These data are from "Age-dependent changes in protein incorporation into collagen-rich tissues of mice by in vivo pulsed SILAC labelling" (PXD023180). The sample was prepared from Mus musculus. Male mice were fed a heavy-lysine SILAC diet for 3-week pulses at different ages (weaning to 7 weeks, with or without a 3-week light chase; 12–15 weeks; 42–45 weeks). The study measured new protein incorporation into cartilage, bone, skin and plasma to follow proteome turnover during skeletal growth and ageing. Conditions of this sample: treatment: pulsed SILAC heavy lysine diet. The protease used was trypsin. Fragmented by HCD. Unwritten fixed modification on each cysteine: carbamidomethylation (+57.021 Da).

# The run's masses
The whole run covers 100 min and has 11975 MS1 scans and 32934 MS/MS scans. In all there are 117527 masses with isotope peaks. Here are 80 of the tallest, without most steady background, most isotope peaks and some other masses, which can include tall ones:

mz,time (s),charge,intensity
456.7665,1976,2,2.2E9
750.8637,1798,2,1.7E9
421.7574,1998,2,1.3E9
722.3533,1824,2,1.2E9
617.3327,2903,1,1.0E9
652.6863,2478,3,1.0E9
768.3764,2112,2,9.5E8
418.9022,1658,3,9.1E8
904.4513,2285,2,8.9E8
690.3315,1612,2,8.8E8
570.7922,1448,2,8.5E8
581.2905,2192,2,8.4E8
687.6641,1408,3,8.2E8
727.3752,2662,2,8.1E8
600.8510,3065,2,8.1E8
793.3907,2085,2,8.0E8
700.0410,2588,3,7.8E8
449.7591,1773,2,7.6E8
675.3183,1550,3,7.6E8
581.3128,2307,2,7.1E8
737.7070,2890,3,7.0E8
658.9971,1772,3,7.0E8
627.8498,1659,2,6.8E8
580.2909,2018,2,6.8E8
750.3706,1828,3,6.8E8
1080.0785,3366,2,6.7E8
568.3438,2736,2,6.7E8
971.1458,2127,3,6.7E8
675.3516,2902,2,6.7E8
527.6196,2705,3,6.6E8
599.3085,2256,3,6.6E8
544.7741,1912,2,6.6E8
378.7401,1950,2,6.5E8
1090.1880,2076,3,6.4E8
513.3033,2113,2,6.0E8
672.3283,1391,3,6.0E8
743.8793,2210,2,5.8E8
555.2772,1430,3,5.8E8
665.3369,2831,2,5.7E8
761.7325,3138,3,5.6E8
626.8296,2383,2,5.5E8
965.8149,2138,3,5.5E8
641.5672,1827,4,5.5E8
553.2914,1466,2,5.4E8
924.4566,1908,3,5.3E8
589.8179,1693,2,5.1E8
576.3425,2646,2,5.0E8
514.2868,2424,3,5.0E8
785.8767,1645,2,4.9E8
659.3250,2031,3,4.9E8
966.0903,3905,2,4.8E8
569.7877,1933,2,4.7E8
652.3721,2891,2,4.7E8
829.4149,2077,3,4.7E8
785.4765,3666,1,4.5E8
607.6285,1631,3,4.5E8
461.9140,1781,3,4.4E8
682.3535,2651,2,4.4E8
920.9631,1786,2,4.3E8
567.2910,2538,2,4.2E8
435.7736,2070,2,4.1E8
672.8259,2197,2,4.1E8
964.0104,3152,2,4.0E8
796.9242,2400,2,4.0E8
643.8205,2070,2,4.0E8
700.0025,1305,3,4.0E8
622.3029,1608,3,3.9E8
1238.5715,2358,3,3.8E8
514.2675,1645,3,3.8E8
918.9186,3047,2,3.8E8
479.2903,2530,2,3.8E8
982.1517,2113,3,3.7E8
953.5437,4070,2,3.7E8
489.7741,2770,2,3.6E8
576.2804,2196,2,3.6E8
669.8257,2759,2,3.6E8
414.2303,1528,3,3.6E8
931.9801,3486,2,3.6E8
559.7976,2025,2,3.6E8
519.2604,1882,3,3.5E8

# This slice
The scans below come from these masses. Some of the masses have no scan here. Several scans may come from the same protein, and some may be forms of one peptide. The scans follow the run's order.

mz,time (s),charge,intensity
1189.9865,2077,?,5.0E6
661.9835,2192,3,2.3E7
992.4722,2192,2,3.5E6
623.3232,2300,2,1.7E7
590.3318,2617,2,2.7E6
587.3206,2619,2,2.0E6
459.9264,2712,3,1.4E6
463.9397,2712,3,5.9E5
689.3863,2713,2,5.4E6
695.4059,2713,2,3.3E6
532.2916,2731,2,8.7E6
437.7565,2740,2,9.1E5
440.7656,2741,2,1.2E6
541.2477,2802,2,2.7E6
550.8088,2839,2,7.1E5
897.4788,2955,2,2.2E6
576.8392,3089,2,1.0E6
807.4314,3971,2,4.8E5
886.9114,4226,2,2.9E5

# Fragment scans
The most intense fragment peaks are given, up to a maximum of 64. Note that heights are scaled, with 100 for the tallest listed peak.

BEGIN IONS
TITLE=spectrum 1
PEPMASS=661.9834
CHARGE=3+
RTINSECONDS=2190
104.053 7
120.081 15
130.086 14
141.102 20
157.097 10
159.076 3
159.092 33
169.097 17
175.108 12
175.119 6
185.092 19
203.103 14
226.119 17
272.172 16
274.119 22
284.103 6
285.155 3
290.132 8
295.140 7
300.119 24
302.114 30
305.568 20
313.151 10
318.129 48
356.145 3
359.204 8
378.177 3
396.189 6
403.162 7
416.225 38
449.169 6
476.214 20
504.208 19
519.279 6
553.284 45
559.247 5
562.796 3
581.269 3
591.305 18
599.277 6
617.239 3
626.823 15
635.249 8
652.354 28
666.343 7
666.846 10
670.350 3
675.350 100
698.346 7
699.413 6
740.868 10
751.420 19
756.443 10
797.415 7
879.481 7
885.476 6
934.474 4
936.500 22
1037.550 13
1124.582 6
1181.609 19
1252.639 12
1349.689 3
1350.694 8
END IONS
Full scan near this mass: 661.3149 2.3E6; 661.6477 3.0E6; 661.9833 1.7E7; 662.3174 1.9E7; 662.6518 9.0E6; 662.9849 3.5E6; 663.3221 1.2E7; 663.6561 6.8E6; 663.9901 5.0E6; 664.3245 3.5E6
Explained peaks:
175.12	y1
272.17	y2
359.20	y3
416.23	y4
553.28	y5
652.35	y6
751.42	y7
879.48	y8
936.50	y9
1037.55	y10
519.28	y10^2
1124.58	y11
562.80	y11^2
1181.61	y12
591.31	y12^2
1252.64	y13
626.82	y13^2
1349.69	y14
675.35	y14^2
740.87	y15^2
203.10	b2
318.13	b3
504.21	b4
635.25	b5
666.34	y14-18^2
185.09	b2-18
300.12	b3-18
617.24	b5-18
175.11	a2
290.13	a3
476.21	a4
141.10	int. PA-28
159.08	int. TG
169.10	int. PA
226.12	int. PAG
274.12	int. DW-28
285.16	int. GQV
302.11	int. DW
313.15	int. PAGS
403.16	int. TDW
104.05	imm(M)
159.09	imm(W)
666.85	y14-18^2 13C
Peptide call: TTDWMPAGSTGQVVHGSPR
Probability: 0.99
Protein: Cartilage intermediate layer protein 1 (Cilp, Q66K08)

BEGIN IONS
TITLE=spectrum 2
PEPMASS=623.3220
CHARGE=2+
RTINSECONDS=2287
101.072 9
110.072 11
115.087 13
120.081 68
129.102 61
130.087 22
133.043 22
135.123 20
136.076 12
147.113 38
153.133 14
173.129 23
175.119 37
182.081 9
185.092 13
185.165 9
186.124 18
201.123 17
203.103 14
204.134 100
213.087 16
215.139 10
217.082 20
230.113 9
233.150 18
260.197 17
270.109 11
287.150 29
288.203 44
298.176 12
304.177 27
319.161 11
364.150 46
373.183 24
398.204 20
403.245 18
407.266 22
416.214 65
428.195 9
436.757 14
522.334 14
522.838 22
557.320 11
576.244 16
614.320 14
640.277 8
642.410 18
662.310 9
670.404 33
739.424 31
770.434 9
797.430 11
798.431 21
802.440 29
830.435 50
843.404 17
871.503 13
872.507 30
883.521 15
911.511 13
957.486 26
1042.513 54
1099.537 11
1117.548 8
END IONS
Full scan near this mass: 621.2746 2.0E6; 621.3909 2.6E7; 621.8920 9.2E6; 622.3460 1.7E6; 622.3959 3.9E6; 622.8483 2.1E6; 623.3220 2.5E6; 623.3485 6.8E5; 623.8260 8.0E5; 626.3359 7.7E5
Explained peaks:
147.11	y1
204.13	y2
319.16	y3
416.21	y4
576.24	y5
843.40	y8
304.18	b2
403.25	b3
557.32	b5
670.40	b6
830.44	b7
1042.51	b9
1099.54	b10
129.10	y1-18
130.09	y1-17
186.12	y2-18
398.20	y4-18
287.15	b2-17
642.41	a6
802.44	a7
614.32	precursor-18^2
185.09	int. PD-28
213.09	int. PD
270.11	int. PDG
428.20	int. PGLC
640.28	int. PGLCPD
120.08	imm(F)
133.04	imm(C(cam))
Peptide call: FRVPGLCPDGK
Probability: 0.99
Protein: Cartilage intermediate layer protein 1 (Cilp, Q66K08)

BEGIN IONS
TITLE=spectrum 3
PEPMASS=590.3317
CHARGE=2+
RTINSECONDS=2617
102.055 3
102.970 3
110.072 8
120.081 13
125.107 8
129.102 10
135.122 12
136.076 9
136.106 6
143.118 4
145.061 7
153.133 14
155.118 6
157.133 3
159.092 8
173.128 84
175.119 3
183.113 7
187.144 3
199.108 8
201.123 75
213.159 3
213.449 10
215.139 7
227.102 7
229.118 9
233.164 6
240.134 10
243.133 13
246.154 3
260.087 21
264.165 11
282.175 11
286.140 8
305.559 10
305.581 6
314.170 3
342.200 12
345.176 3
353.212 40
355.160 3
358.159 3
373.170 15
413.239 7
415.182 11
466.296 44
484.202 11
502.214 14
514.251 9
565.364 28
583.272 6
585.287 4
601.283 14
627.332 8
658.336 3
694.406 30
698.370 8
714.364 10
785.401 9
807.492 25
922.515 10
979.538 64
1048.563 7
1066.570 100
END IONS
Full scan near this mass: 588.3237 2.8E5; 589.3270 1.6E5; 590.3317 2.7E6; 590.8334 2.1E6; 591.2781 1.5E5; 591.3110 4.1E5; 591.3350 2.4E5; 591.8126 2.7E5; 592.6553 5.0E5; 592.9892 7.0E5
Explained peaks:
153.13	y1
282.18	y2
353.21	y3
466.30	y4
565.36	y5
694.41	y6
807.49	y7
922.52	y8
979.54	y9
1066.57	y10
201.12	b2
373.17	b4
714.36	b7
135.12	y1-18
136.11	y1-17
264.17	y2-18
1048.56	y10-18
183.11	b2-18
240.13	b3-18
355.16	b4-18
173.13	a2
345.18	a4
145.06	int. SG
213.16	int. VL
215.14	int. LE-28
229.12	int. DL
243.13	int. LE
260.09	int. SGD
286.14	int. GDL
314.17	int. LAE
342.20	int. LEV
358.16	int. DLE
413.24	int. EVLA
415.18	int. GDLE
102.06	imm(E)
Peptide call: ISGDLEVLAEK(+6)
Probability: 0.99
Protein: Acidic leucine-rich nuclear phosphoprotein 32 family member A (Anp32a, O35381) (or a close relative)

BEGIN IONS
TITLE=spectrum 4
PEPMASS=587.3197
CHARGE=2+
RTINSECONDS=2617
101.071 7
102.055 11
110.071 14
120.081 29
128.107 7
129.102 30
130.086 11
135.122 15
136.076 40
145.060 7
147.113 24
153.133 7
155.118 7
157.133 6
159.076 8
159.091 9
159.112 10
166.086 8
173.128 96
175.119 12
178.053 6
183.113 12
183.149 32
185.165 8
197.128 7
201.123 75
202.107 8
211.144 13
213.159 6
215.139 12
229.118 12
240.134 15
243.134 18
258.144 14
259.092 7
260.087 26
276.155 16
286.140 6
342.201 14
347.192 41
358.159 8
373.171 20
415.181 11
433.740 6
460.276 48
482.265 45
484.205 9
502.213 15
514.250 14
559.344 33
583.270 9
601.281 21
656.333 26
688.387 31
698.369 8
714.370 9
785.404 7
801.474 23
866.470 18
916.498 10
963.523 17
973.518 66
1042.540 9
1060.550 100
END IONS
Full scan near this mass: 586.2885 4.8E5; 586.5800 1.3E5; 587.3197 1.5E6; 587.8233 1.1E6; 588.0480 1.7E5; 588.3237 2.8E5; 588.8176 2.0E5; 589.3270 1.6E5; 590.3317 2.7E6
Against scan 3, the neutral mass is about 6.02 Da lighter. Shared peaks include that scan's b2, b4 and b7. Shifted by that mass: scan 3's y1 to 147.11, y2 to 276.16, y3 to 347.19, y4 to 460.28, y5 to 559.34.
Explained peaks:
147.11	y1
276.16	y2
347.19	y3
460.28	y4
559.34	y5
688.39	y6
801.47	y7
916.50	y8
973.52	y9
1060.55	y10
201.12	b2
258.14	b3
373.17	b4
714.37	b7
129.10	y1-18
130.09	y1-17
1042.54	y10-18
183.11	b2-18
240.13	b3-18
173.13	a2
145.06	int. SG
185.17	int. VL-28
213.16	int. VL
215.14	int. LE-28
229.12	int. DL
243.13	int. LE
260.09	int. SGD
286.14	int. GDL
342.20	int. LEV
358.16	int. DLE
415.18	int. GDLE
102.06	imm(E)
Peptide call: ISGDLEVLAEK
Probability: 0.99
Protein: Acidic leucine-rich nuclear phosphoprotein 32 family member A (Anp32a, O35381) (or a close relative)

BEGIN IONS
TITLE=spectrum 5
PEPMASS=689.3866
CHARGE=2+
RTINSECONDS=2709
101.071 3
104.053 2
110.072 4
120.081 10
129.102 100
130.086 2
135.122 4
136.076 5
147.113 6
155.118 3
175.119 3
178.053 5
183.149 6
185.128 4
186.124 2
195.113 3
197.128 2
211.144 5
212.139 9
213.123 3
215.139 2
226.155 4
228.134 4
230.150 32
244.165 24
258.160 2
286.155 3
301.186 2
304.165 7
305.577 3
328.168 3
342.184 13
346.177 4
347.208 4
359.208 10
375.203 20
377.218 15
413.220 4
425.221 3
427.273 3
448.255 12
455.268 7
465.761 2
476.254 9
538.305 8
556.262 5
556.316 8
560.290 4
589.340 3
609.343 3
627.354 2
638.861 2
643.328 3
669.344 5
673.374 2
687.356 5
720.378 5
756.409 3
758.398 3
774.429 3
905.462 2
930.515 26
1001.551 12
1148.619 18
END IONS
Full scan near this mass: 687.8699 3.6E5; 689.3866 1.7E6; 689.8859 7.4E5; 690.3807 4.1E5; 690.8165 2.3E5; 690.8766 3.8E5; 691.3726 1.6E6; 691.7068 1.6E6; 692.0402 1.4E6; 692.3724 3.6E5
Explained peaks:
147.11	y1
244.17	y2
375.20	y3
476.25	y4
589.34	y5
720.38	y6
930.52	y8
465.76	y8^2
1001.55	y9
1148.62	y10
638.86	y11^2
230.15	b2
377.22	b3
448.26	b4
129.10	y1-18
130.09	y1-17
226.16	y2-18
212.14	b2-18
213.12	b2-17
359.21	b3-18
183.15	int. PI-28
197.13	int. IT-18
211.14	int. PI
215.14	int. IT
328.17	int. MIT-18
342.18	int. PIM
346.18	int. MIT
347.21	int. KFA
413.22	int. APIM
455.27	int. PIMI
556.32	int. PIMIT
687.36	int. PIMITM
104.05	imm(M)
120.08	imm(F)
Peptide call: TKFAPIMITMPK
Probability: 0.99
Protein: Cartilage intermediate layer protein 1 (Cilp, Q66K08)

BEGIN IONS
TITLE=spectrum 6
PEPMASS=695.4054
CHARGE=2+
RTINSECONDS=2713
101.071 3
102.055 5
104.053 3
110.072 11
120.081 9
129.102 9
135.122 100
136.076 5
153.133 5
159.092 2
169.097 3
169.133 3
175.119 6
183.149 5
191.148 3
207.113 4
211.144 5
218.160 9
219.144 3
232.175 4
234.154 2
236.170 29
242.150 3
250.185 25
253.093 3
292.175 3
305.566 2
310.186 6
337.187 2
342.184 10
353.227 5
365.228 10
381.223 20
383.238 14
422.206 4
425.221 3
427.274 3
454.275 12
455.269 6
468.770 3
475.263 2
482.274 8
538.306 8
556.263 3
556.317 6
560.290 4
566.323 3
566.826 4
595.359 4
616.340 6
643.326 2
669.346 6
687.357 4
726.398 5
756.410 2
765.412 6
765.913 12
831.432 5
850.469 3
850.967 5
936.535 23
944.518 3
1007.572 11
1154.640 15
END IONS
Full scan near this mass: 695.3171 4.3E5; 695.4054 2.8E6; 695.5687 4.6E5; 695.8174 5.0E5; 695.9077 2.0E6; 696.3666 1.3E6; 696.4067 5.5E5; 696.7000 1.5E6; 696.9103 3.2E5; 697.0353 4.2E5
Explained peaks:
153.13	y1
250.19	y2
381.22	y3
482.27	y4
595.36	y5
726.40	y6
936.54	y8
468.77	y8^2
1007.57	y9
1154.64	y10
236.17	b2
383.24	b3
454.28	b4
135.12	y1-18
232.18	y2-18
218.16	b2-18
219.14	b2-17
365.23	b3-18
169.10	int. AP
183.15	int. PI-28
211.14	int. PI
342.18	int. PIM
353.23	int. K(+6)FA
455.27	int. PIMI
556.32	int. PIMIT
687.36	int. PIMITM
104.05	imm(M)
120.08	imm(F)
Peptide call: TK(+6)FAPIMITMPK(+6)
Probability: 0.99
Protein: Cartilage intermediate layer protein 1 (Cilp, Q66K08)

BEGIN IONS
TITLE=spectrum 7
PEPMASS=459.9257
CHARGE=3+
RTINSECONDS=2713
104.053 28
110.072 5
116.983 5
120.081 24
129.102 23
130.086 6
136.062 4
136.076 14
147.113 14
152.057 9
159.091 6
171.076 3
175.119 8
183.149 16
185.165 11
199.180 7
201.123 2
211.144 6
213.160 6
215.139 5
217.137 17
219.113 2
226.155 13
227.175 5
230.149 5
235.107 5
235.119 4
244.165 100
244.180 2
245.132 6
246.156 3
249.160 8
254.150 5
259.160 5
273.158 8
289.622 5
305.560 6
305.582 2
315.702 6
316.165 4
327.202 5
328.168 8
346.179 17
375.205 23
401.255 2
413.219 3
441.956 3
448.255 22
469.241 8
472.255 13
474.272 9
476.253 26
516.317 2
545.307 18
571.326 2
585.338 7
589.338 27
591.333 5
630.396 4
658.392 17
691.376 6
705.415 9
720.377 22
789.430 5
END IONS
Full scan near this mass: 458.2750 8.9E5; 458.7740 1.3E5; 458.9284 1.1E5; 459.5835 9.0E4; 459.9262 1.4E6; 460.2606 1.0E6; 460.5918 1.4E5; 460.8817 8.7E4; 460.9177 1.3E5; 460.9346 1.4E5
The same neutral mass as scan 5, at another charge and at about the same time. The peaks in common include scan 5's b2, b4, y1, y2, y3, y4, y5 and y6.
Explained peaks:
147.11	y1
244.17	y2
375.21	y3
476.25	y4
589.34	y5
720.38	y6
230.15	b2
448.26	b4
545.31	b5
273.16	b5^2
658.39	b6
789.43	b7
129.10	y1-18
130.09	y1-17
226.16	y2-18
571.33	y5-18
630.40	a6
183.15	int. PI-28
211.14	int. PI
215.14	int. IT
217.14	int. IM-28
219.11	int. FA
245.13	int. IM
316.17	int. FAP
328.17	int. MIT-18
346.18	int. MIT
413.22	int. APIM
104.05	imm(M)
120.08	imm(F)
Peptide call: TKFAPIMITMPK
Probability: 0.99
Protein: Cartilage intermediate layer protein 1 (Cilp, Q66K08)

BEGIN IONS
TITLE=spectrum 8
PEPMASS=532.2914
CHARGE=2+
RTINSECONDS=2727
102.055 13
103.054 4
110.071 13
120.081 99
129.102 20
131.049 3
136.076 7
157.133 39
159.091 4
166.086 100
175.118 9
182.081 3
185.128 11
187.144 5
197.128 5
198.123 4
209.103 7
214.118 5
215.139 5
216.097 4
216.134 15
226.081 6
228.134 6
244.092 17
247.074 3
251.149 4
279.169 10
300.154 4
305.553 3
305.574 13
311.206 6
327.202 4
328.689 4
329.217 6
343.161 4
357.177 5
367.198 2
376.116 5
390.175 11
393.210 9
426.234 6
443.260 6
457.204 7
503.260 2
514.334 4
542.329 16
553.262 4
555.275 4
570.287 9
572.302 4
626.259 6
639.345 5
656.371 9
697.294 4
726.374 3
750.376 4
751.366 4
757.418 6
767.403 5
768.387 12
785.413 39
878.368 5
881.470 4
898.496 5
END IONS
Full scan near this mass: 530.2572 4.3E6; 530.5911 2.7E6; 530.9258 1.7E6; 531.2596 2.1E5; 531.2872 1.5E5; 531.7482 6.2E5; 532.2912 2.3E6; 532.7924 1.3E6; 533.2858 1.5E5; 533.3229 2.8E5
Explained peaks:
166.09	y1
279.17	y2
216.13	b2
329.22	b3
443.26	b4
542.33	b5
656.37	b6
328.69	b6^2
785.41	b7
393.21	b7^2
898.50	b8
198.12	b2-18
311.21	b3-18
426.23	b4-17
639.35	b6-17
767.40	b7-18
768.39	b7-17
881.47	b8-17
514.33	a5
757.42	a7
214.12	int. NV
216.10	int. NE-28
226.08	int. NE-18
228.13	int. IN
244.09	int. NE
327.20	int. INV
343.16	int. VNE
357.18	int. NEI
457.20	int. NVNE
102.06	imm(E)
120.08	imm(F)
Peptide call: SKINVNEIF
Probability: 0.99
Protein: Ras-related protein Rap-1A (Rap1a, P62835) (or a close relative)

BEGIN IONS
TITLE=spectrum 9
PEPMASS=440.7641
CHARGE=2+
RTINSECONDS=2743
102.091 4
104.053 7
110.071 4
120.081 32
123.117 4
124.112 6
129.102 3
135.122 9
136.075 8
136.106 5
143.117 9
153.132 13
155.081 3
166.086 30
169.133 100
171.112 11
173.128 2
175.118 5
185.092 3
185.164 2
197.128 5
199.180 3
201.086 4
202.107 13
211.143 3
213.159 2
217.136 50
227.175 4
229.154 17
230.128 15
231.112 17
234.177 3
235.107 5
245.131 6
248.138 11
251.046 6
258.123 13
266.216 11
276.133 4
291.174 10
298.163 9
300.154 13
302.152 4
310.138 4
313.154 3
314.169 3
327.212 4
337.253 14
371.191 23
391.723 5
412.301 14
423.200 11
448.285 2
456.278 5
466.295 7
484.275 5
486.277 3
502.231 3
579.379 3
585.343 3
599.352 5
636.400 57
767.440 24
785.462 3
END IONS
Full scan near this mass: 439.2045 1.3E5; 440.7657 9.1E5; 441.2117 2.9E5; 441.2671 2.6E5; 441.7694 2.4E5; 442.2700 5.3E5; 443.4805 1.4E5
Explained peaks:
153.13	y1
266.22	y2
337.25	y3
466.30	y4
579.38	y5
636.40	y6
767.44	y7
245.13	b2
302.15	b3
135.12	y1-18
136.11	y1-17
448.29	y4-18
217.14	a2
300.15	int. GLE
314.17	int. LEA
371.19	int. GLEA
104.05	imm(M)
Peptide call: LMGLEALK(+6)
Probability: 0.90
Protein: T-complex protein 1 subunit epsilon (Cct5, P80316)

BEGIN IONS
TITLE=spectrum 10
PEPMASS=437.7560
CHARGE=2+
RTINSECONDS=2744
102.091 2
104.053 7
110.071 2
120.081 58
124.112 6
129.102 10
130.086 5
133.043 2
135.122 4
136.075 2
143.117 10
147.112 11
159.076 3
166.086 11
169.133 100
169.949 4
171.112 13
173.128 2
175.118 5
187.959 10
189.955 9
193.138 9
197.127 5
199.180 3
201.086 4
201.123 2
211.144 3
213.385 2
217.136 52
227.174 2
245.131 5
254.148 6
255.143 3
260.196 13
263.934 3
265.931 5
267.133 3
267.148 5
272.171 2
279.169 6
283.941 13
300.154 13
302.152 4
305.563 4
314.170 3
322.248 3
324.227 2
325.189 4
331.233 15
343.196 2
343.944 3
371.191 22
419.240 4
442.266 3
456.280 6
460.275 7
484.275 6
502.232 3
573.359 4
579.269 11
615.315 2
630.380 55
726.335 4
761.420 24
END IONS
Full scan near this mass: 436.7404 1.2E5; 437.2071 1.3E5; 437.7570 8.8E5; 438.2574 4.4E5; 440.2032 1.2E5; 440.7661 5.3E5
Relative to scan 9, the neutral mass is about 6.02 Da lighter. Shared peaks include that scan's b2 and b3. Shifted by that mass: that scan's y1 to 147.11, y2 to 260.20, y3 to 331.23, y4 to 460.28, y5 to 573.36.
Explained peaks:
147.11	y1
260.20	y2
331.23	y3
460.28	y4
573.36	y5
630.38	y6
761.42	y7
245.13	b2
302.15	b3
615.32	b6
129.10	y1-18
130.09	y1-17
442.27	y4-18
217.14	a2
300.15	int. GLE
314.17	int. LEA
371.19	int. GLEA
104.05	imm(M)
Peptide call: LMGLEALK
Probability: 0.99
Protein: T-complex protein 1 subunit epsilon (Cct5, P80316)

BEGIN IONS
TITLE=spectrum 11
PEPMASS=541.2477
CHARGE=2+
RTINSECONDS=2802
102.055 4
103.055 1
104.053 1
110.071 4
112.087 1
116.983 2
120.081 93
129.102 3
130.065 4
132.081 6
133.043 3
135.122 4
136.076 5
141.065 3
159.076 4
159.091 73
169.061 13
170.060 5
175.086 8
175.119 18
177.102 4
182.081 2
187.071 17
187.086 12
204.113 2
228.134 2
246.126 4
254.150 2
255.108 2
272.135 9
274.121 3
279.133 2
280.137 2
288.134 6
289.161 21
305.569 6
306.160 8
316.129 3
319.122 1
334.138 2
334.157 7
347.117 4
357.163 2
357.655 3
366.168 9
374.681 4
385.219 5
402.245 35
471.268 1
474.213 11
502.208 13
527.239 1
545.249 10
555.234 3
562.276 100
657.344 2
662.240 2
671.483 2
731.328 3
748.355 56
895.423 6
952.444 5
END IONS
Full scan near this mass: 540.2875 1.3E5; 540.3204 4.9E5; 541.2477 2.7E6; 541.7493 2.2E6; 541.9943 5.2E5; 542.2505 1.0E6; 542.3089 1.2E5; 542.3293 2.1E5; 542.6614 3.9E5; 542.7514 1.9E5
Explained peaks:
175.12	y1
289.16	y2
402.25	y3
562.28	y4
748.36	y5
374.68	y5^2
895.42	y6
952.44	y7
187.07	b2
334.14	b3
272.14	y2-17
385.22	y3-17
545.25	y4-17
731.33	y5-17
366.17	y5-17^2
169.06	b2-18
316.13	b3-18
502.21	b4-18
662.24	b5-18
102.06	a1
159.08	a2
228.13	int. LN
246.13	int. CL-28
274.12	int. CL
306.16	int. FW-28
319.12	int. WC-28
334.16	int. FW
347.12	int. WC
112.09	imm(R-17)
120.08	imm(F)
133.04	imm(C(cam))
159.09	imm(W)
Peptide call: EGFWCLNR
Probability: 0.99
Protein: Cartilage intermediate layer protein 1 (Cilp, Q66K08)

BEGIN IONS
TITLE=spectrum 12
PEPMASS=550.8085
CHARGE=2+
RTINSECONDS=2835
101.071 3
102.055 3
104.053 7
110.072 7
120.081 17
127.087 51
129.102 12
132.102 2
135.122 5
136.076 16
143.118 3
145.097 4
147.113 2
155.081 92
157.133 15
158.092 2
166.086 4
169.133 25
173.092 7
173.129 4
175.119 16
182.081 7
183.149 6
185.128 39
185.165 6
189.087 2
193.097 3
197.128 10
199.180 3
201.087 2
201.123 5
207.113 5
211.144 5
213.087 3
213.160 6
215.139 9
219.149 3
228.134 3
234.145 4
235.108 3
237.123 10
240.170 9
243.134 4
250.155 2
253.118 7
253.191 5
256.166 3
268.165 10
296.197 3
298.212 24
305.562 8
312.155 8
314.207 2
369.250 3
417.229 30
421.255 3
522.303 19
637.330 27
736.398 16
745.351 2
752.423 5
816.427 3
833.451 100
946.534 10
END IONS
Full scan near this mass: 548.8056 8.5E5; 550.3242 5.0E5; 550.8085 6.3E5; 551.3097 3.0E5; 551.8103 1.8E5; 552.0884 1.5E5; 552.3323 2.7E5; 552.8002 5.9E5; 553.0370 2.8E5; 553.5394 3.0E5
Explained peaks:
175.12	y1
421.26	y3
522.30	y4
637.33	y5
736.40	y6
833.45	y7
417.23	y7^2
946.53	y8
155.08	b2
268.17	b3
158.09	y1-17
816.43	y7-17
250.16	b3-18
127.09	a2
240.17	a3
169.13	int. PV-28
183.15	int. PL-28
197.13	int. PV
211.14	int. PL
312.16	int. PVD
120.08	imm(F)
Peptide call: GPLPVDTFVR
Probability: 0.99
Protein: Extracellular calcium-sensing receptor (Casr, Q9QY96)

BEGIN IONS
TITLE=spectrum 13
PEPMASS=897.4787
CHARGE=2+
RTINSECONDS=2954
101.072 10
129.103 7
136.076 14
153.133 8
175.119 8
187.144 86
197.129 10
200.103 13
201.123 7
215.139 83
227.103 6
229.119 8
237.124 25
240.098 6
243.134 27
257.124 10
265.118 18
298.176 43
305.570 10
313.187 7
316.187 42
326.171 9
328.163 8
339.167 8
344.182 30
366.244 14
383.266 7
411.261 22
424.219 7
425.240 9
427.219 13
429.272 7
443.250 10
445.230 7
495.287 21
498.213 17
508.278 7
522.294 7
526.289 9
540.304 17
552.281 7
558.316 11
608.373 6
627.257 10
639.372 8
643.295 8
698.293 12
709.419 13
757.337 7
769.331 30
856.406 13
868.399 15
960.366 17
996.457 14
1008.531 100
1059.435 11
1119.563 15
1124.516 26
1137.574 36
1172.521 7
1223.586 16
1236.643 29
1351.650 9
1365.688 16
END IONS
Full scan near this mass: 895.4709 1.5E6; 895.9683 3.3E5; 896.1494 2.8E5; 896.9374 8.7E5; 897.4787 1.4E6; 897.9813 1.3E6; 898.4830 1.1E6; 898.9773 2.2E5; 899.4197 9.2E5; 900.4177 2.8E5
Explained peaks:
153.13	y1
366.24	y3
495.29	y4
608.37	y5
709.42	y6
1008.53	y9
1137.57	y10
1236.64	y11
1365.69	y12
215.14	b2
316.19	b3
429.27	b4
558.32	b5
1119.56	y10-18
197.13	b2-18
298.18	b3-18
411.26	b4-18
540.30	b5-18
639.37	b6-18
187.14	a2
201.12	int. EV-28
227.10	int. EP
229.12	int. EV
243.13	int. LE
326.17	int. VEP
344.18	int. TLE
443.25	int. TLEV
643.30	int. PSDTIE
Peptide call: TITLEVEPSDTIENVK(+6)
Probability: 0.99
Protein: Ubiquitin-ribosomal protein eS31 fusion protein (Rps27a, P62983) (or a close relative)

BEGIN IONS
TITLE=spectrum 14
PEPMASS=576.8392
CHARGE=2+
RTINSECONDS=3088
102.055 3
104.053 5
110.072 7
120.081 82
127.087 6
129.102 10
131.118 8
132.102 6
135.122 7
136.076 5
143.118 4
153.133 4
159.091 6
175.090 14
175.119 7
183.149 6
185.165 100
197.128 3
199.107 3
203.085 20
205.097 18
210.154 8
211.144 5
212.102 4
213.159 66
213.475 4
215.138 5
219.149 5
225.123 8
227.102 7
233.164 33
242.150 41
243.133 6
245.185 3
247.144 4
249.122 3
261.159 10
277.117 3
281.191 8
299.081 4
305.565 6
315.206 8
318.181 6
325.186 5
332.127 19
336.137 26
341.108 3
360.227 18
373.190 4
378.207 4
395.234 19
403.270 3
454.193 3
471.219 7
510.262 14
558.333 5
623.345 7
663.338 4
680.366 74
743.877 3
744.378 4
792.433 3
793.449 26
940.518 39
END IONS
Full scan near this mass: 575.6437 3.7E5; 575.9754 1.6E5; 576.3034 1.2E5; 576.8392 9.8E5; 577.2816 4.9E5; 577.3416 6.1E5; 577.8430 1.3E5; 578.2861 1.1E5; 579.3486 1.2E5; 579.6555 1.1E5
Explained peaks:
153.13	y1
210.15	y2
281.19	y3
395.23	y4
510.26	y5
623.35	y6
680.37	y7
793.45	y8
940.52	y9
213.16	b2
360.23	b3
135.12	y1-18
378.21	y4-17
663.34	y7-17
185.17	a2
219.15	int. VF-28
233.16	int. FL-28
247.14	int. VF
261.16	int. FL
318.18	int. FLG
120.08	imm(F)
Peptide call: LVFLGLDNAGK(+6)
Probability: 0.99
Protein: Small COPII coat GTPase SAR1A (Sar1a, P36536) (or a close relative)

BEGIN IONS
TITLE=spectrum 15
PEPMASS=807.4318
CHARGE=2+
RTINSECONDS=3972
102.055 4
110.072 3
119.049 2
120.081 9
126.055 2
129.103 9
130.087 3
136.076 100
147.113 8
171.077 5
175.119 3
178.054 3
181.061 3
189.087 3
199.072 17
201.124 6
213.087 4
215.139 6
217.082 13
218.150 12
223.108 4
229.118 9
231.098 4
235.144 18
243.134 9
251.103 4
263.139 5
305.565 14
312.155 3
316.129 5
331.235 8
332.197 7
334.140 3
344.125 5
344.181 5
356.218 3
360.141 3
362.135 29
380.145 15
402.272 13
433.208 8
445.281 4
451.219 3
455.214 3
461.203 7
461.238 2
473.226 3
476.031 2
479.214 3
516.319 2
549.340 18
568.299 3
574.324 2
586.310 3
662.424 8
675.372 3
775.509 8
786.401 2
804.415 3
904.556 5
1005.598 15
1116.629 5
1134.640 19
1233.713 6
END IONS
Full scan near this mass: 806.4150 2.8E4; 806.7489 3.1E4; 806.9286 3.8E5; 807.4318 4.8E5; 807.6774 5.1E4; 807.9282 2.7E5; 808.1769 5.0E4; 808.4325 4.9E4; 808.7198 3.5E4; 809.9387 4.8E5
Explained peaks: nothing assigned
Peptide call: unassigned

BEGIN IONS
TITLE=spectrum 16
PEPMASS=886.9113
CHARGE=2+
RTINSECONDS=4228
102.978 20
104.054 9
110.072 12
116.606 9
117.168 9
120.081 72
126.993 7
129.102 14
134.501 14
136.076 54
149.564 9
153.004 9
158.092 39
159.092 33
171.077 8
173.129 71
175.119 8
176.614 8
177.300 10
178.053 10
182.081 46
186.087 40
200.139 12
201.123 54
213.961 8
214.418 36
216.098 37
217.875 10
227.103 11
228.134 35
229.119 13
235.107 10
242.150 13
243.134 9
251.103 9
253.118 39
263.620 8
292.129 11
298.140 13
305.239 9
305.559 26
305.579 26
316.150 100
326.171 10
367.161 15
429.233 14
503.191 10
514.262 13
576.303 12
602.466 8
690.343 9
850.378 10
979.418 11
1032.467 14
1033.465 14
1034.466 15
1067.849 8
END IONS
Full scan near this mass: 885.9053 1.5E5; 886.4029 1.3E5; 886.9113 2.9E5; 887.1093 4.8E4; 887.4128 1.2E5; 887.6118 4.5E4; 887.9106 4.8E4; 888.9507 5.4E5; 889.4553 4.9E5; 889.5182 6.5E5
Explained peaks:
182.08	y1
253.12	y2
367.16	y3
201.12	b2
316.15	b3
429.23	b4
576.30	b5
690.34	b6
850.38	b7
979.42	b8
235.11	y2-18
298.14	b3-18
173.13	a2
158.09	int. NA-28
186.09	int. NA
200.14	int. NL-28
216.10	int. TN
228.13	int. NL
229.12	int. LD
503.19	int. NCEV
120.08	imm(F)
136.08	imm(Y)
Peptide call: SLDLFNCEVTNLNAY
Probability: 0.99
Protein: Acidic leucine-rich nuclear phosphoprotein 32 family member A (Anp32a, O35381)

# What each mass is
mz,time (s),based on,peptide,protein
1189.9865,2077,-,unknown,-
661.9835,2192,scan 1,TTDWMPAGSTGQVVHGSPR,Cilp
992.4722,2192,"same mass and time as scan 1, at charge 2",TTDWMPAGSTGQVVHGSPR,Cilp
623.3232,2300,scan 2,FRVPGLCPDGK,Cilp
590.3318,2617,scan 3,ISGDLEVLAEK(+6),Anp32a (or a close relative)
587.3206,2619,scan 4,ISGDLEVLAEK,Anp32a (or a close relative)
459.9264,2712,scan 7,TKFAPIMITMPK,Cilp
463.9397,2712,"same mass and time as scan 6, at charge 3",TK(+6)FAPIMITMPK(+6),Cilp
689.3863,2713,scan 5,TKFAPIMITMPK,Cilp
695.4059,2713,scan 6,TK(+6)FAPIMITMPK(+6),Cilp
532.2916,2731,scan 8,SKINVNEIF,Rap1a (or a close relative)
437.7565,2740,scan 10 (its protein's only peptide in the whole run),LMGLEALK,Cct5 (rests on one peptide)
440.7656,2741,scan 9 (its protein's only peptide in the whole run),LMGLEALK(+6),Cct5 (rests on one peptide)
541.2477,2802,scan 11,EGFWCLNR,Cilp
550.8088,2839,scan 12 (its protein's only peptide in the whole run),GPLPVDTFVR,Casr (rests on one peptide)
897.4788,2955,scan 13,TITLEVEPSDTIENVK(+6),Rps27a (or a close relative)
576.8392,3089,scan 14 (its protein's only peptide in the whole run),LVFLGLDNAGK(+6),Sar1a (or a close relative) (rests on one peptide)
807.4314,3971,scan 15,unknown,-
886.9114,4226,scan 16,SLDLFNCEVTNLNAY,Anp32a

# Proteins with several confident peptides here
- Scans 1, 2, 5, 6, 7 and 11: 4 peptides of Cartilage intermediate layer protein 1 (Cilp, Q66K08). These scans cover residues 96-122, 262-272 and 280-291 of its 1184 residues.
- Scans 3, 4 and 16: 2 peptides of Acidic leucine-rich nuclear phosphoprotein 32 family member A (Anp32a, O35381). These scans cover residues 76-86 and 117-131 of its 247 residues. 1 of the peptides could also come from a close relative.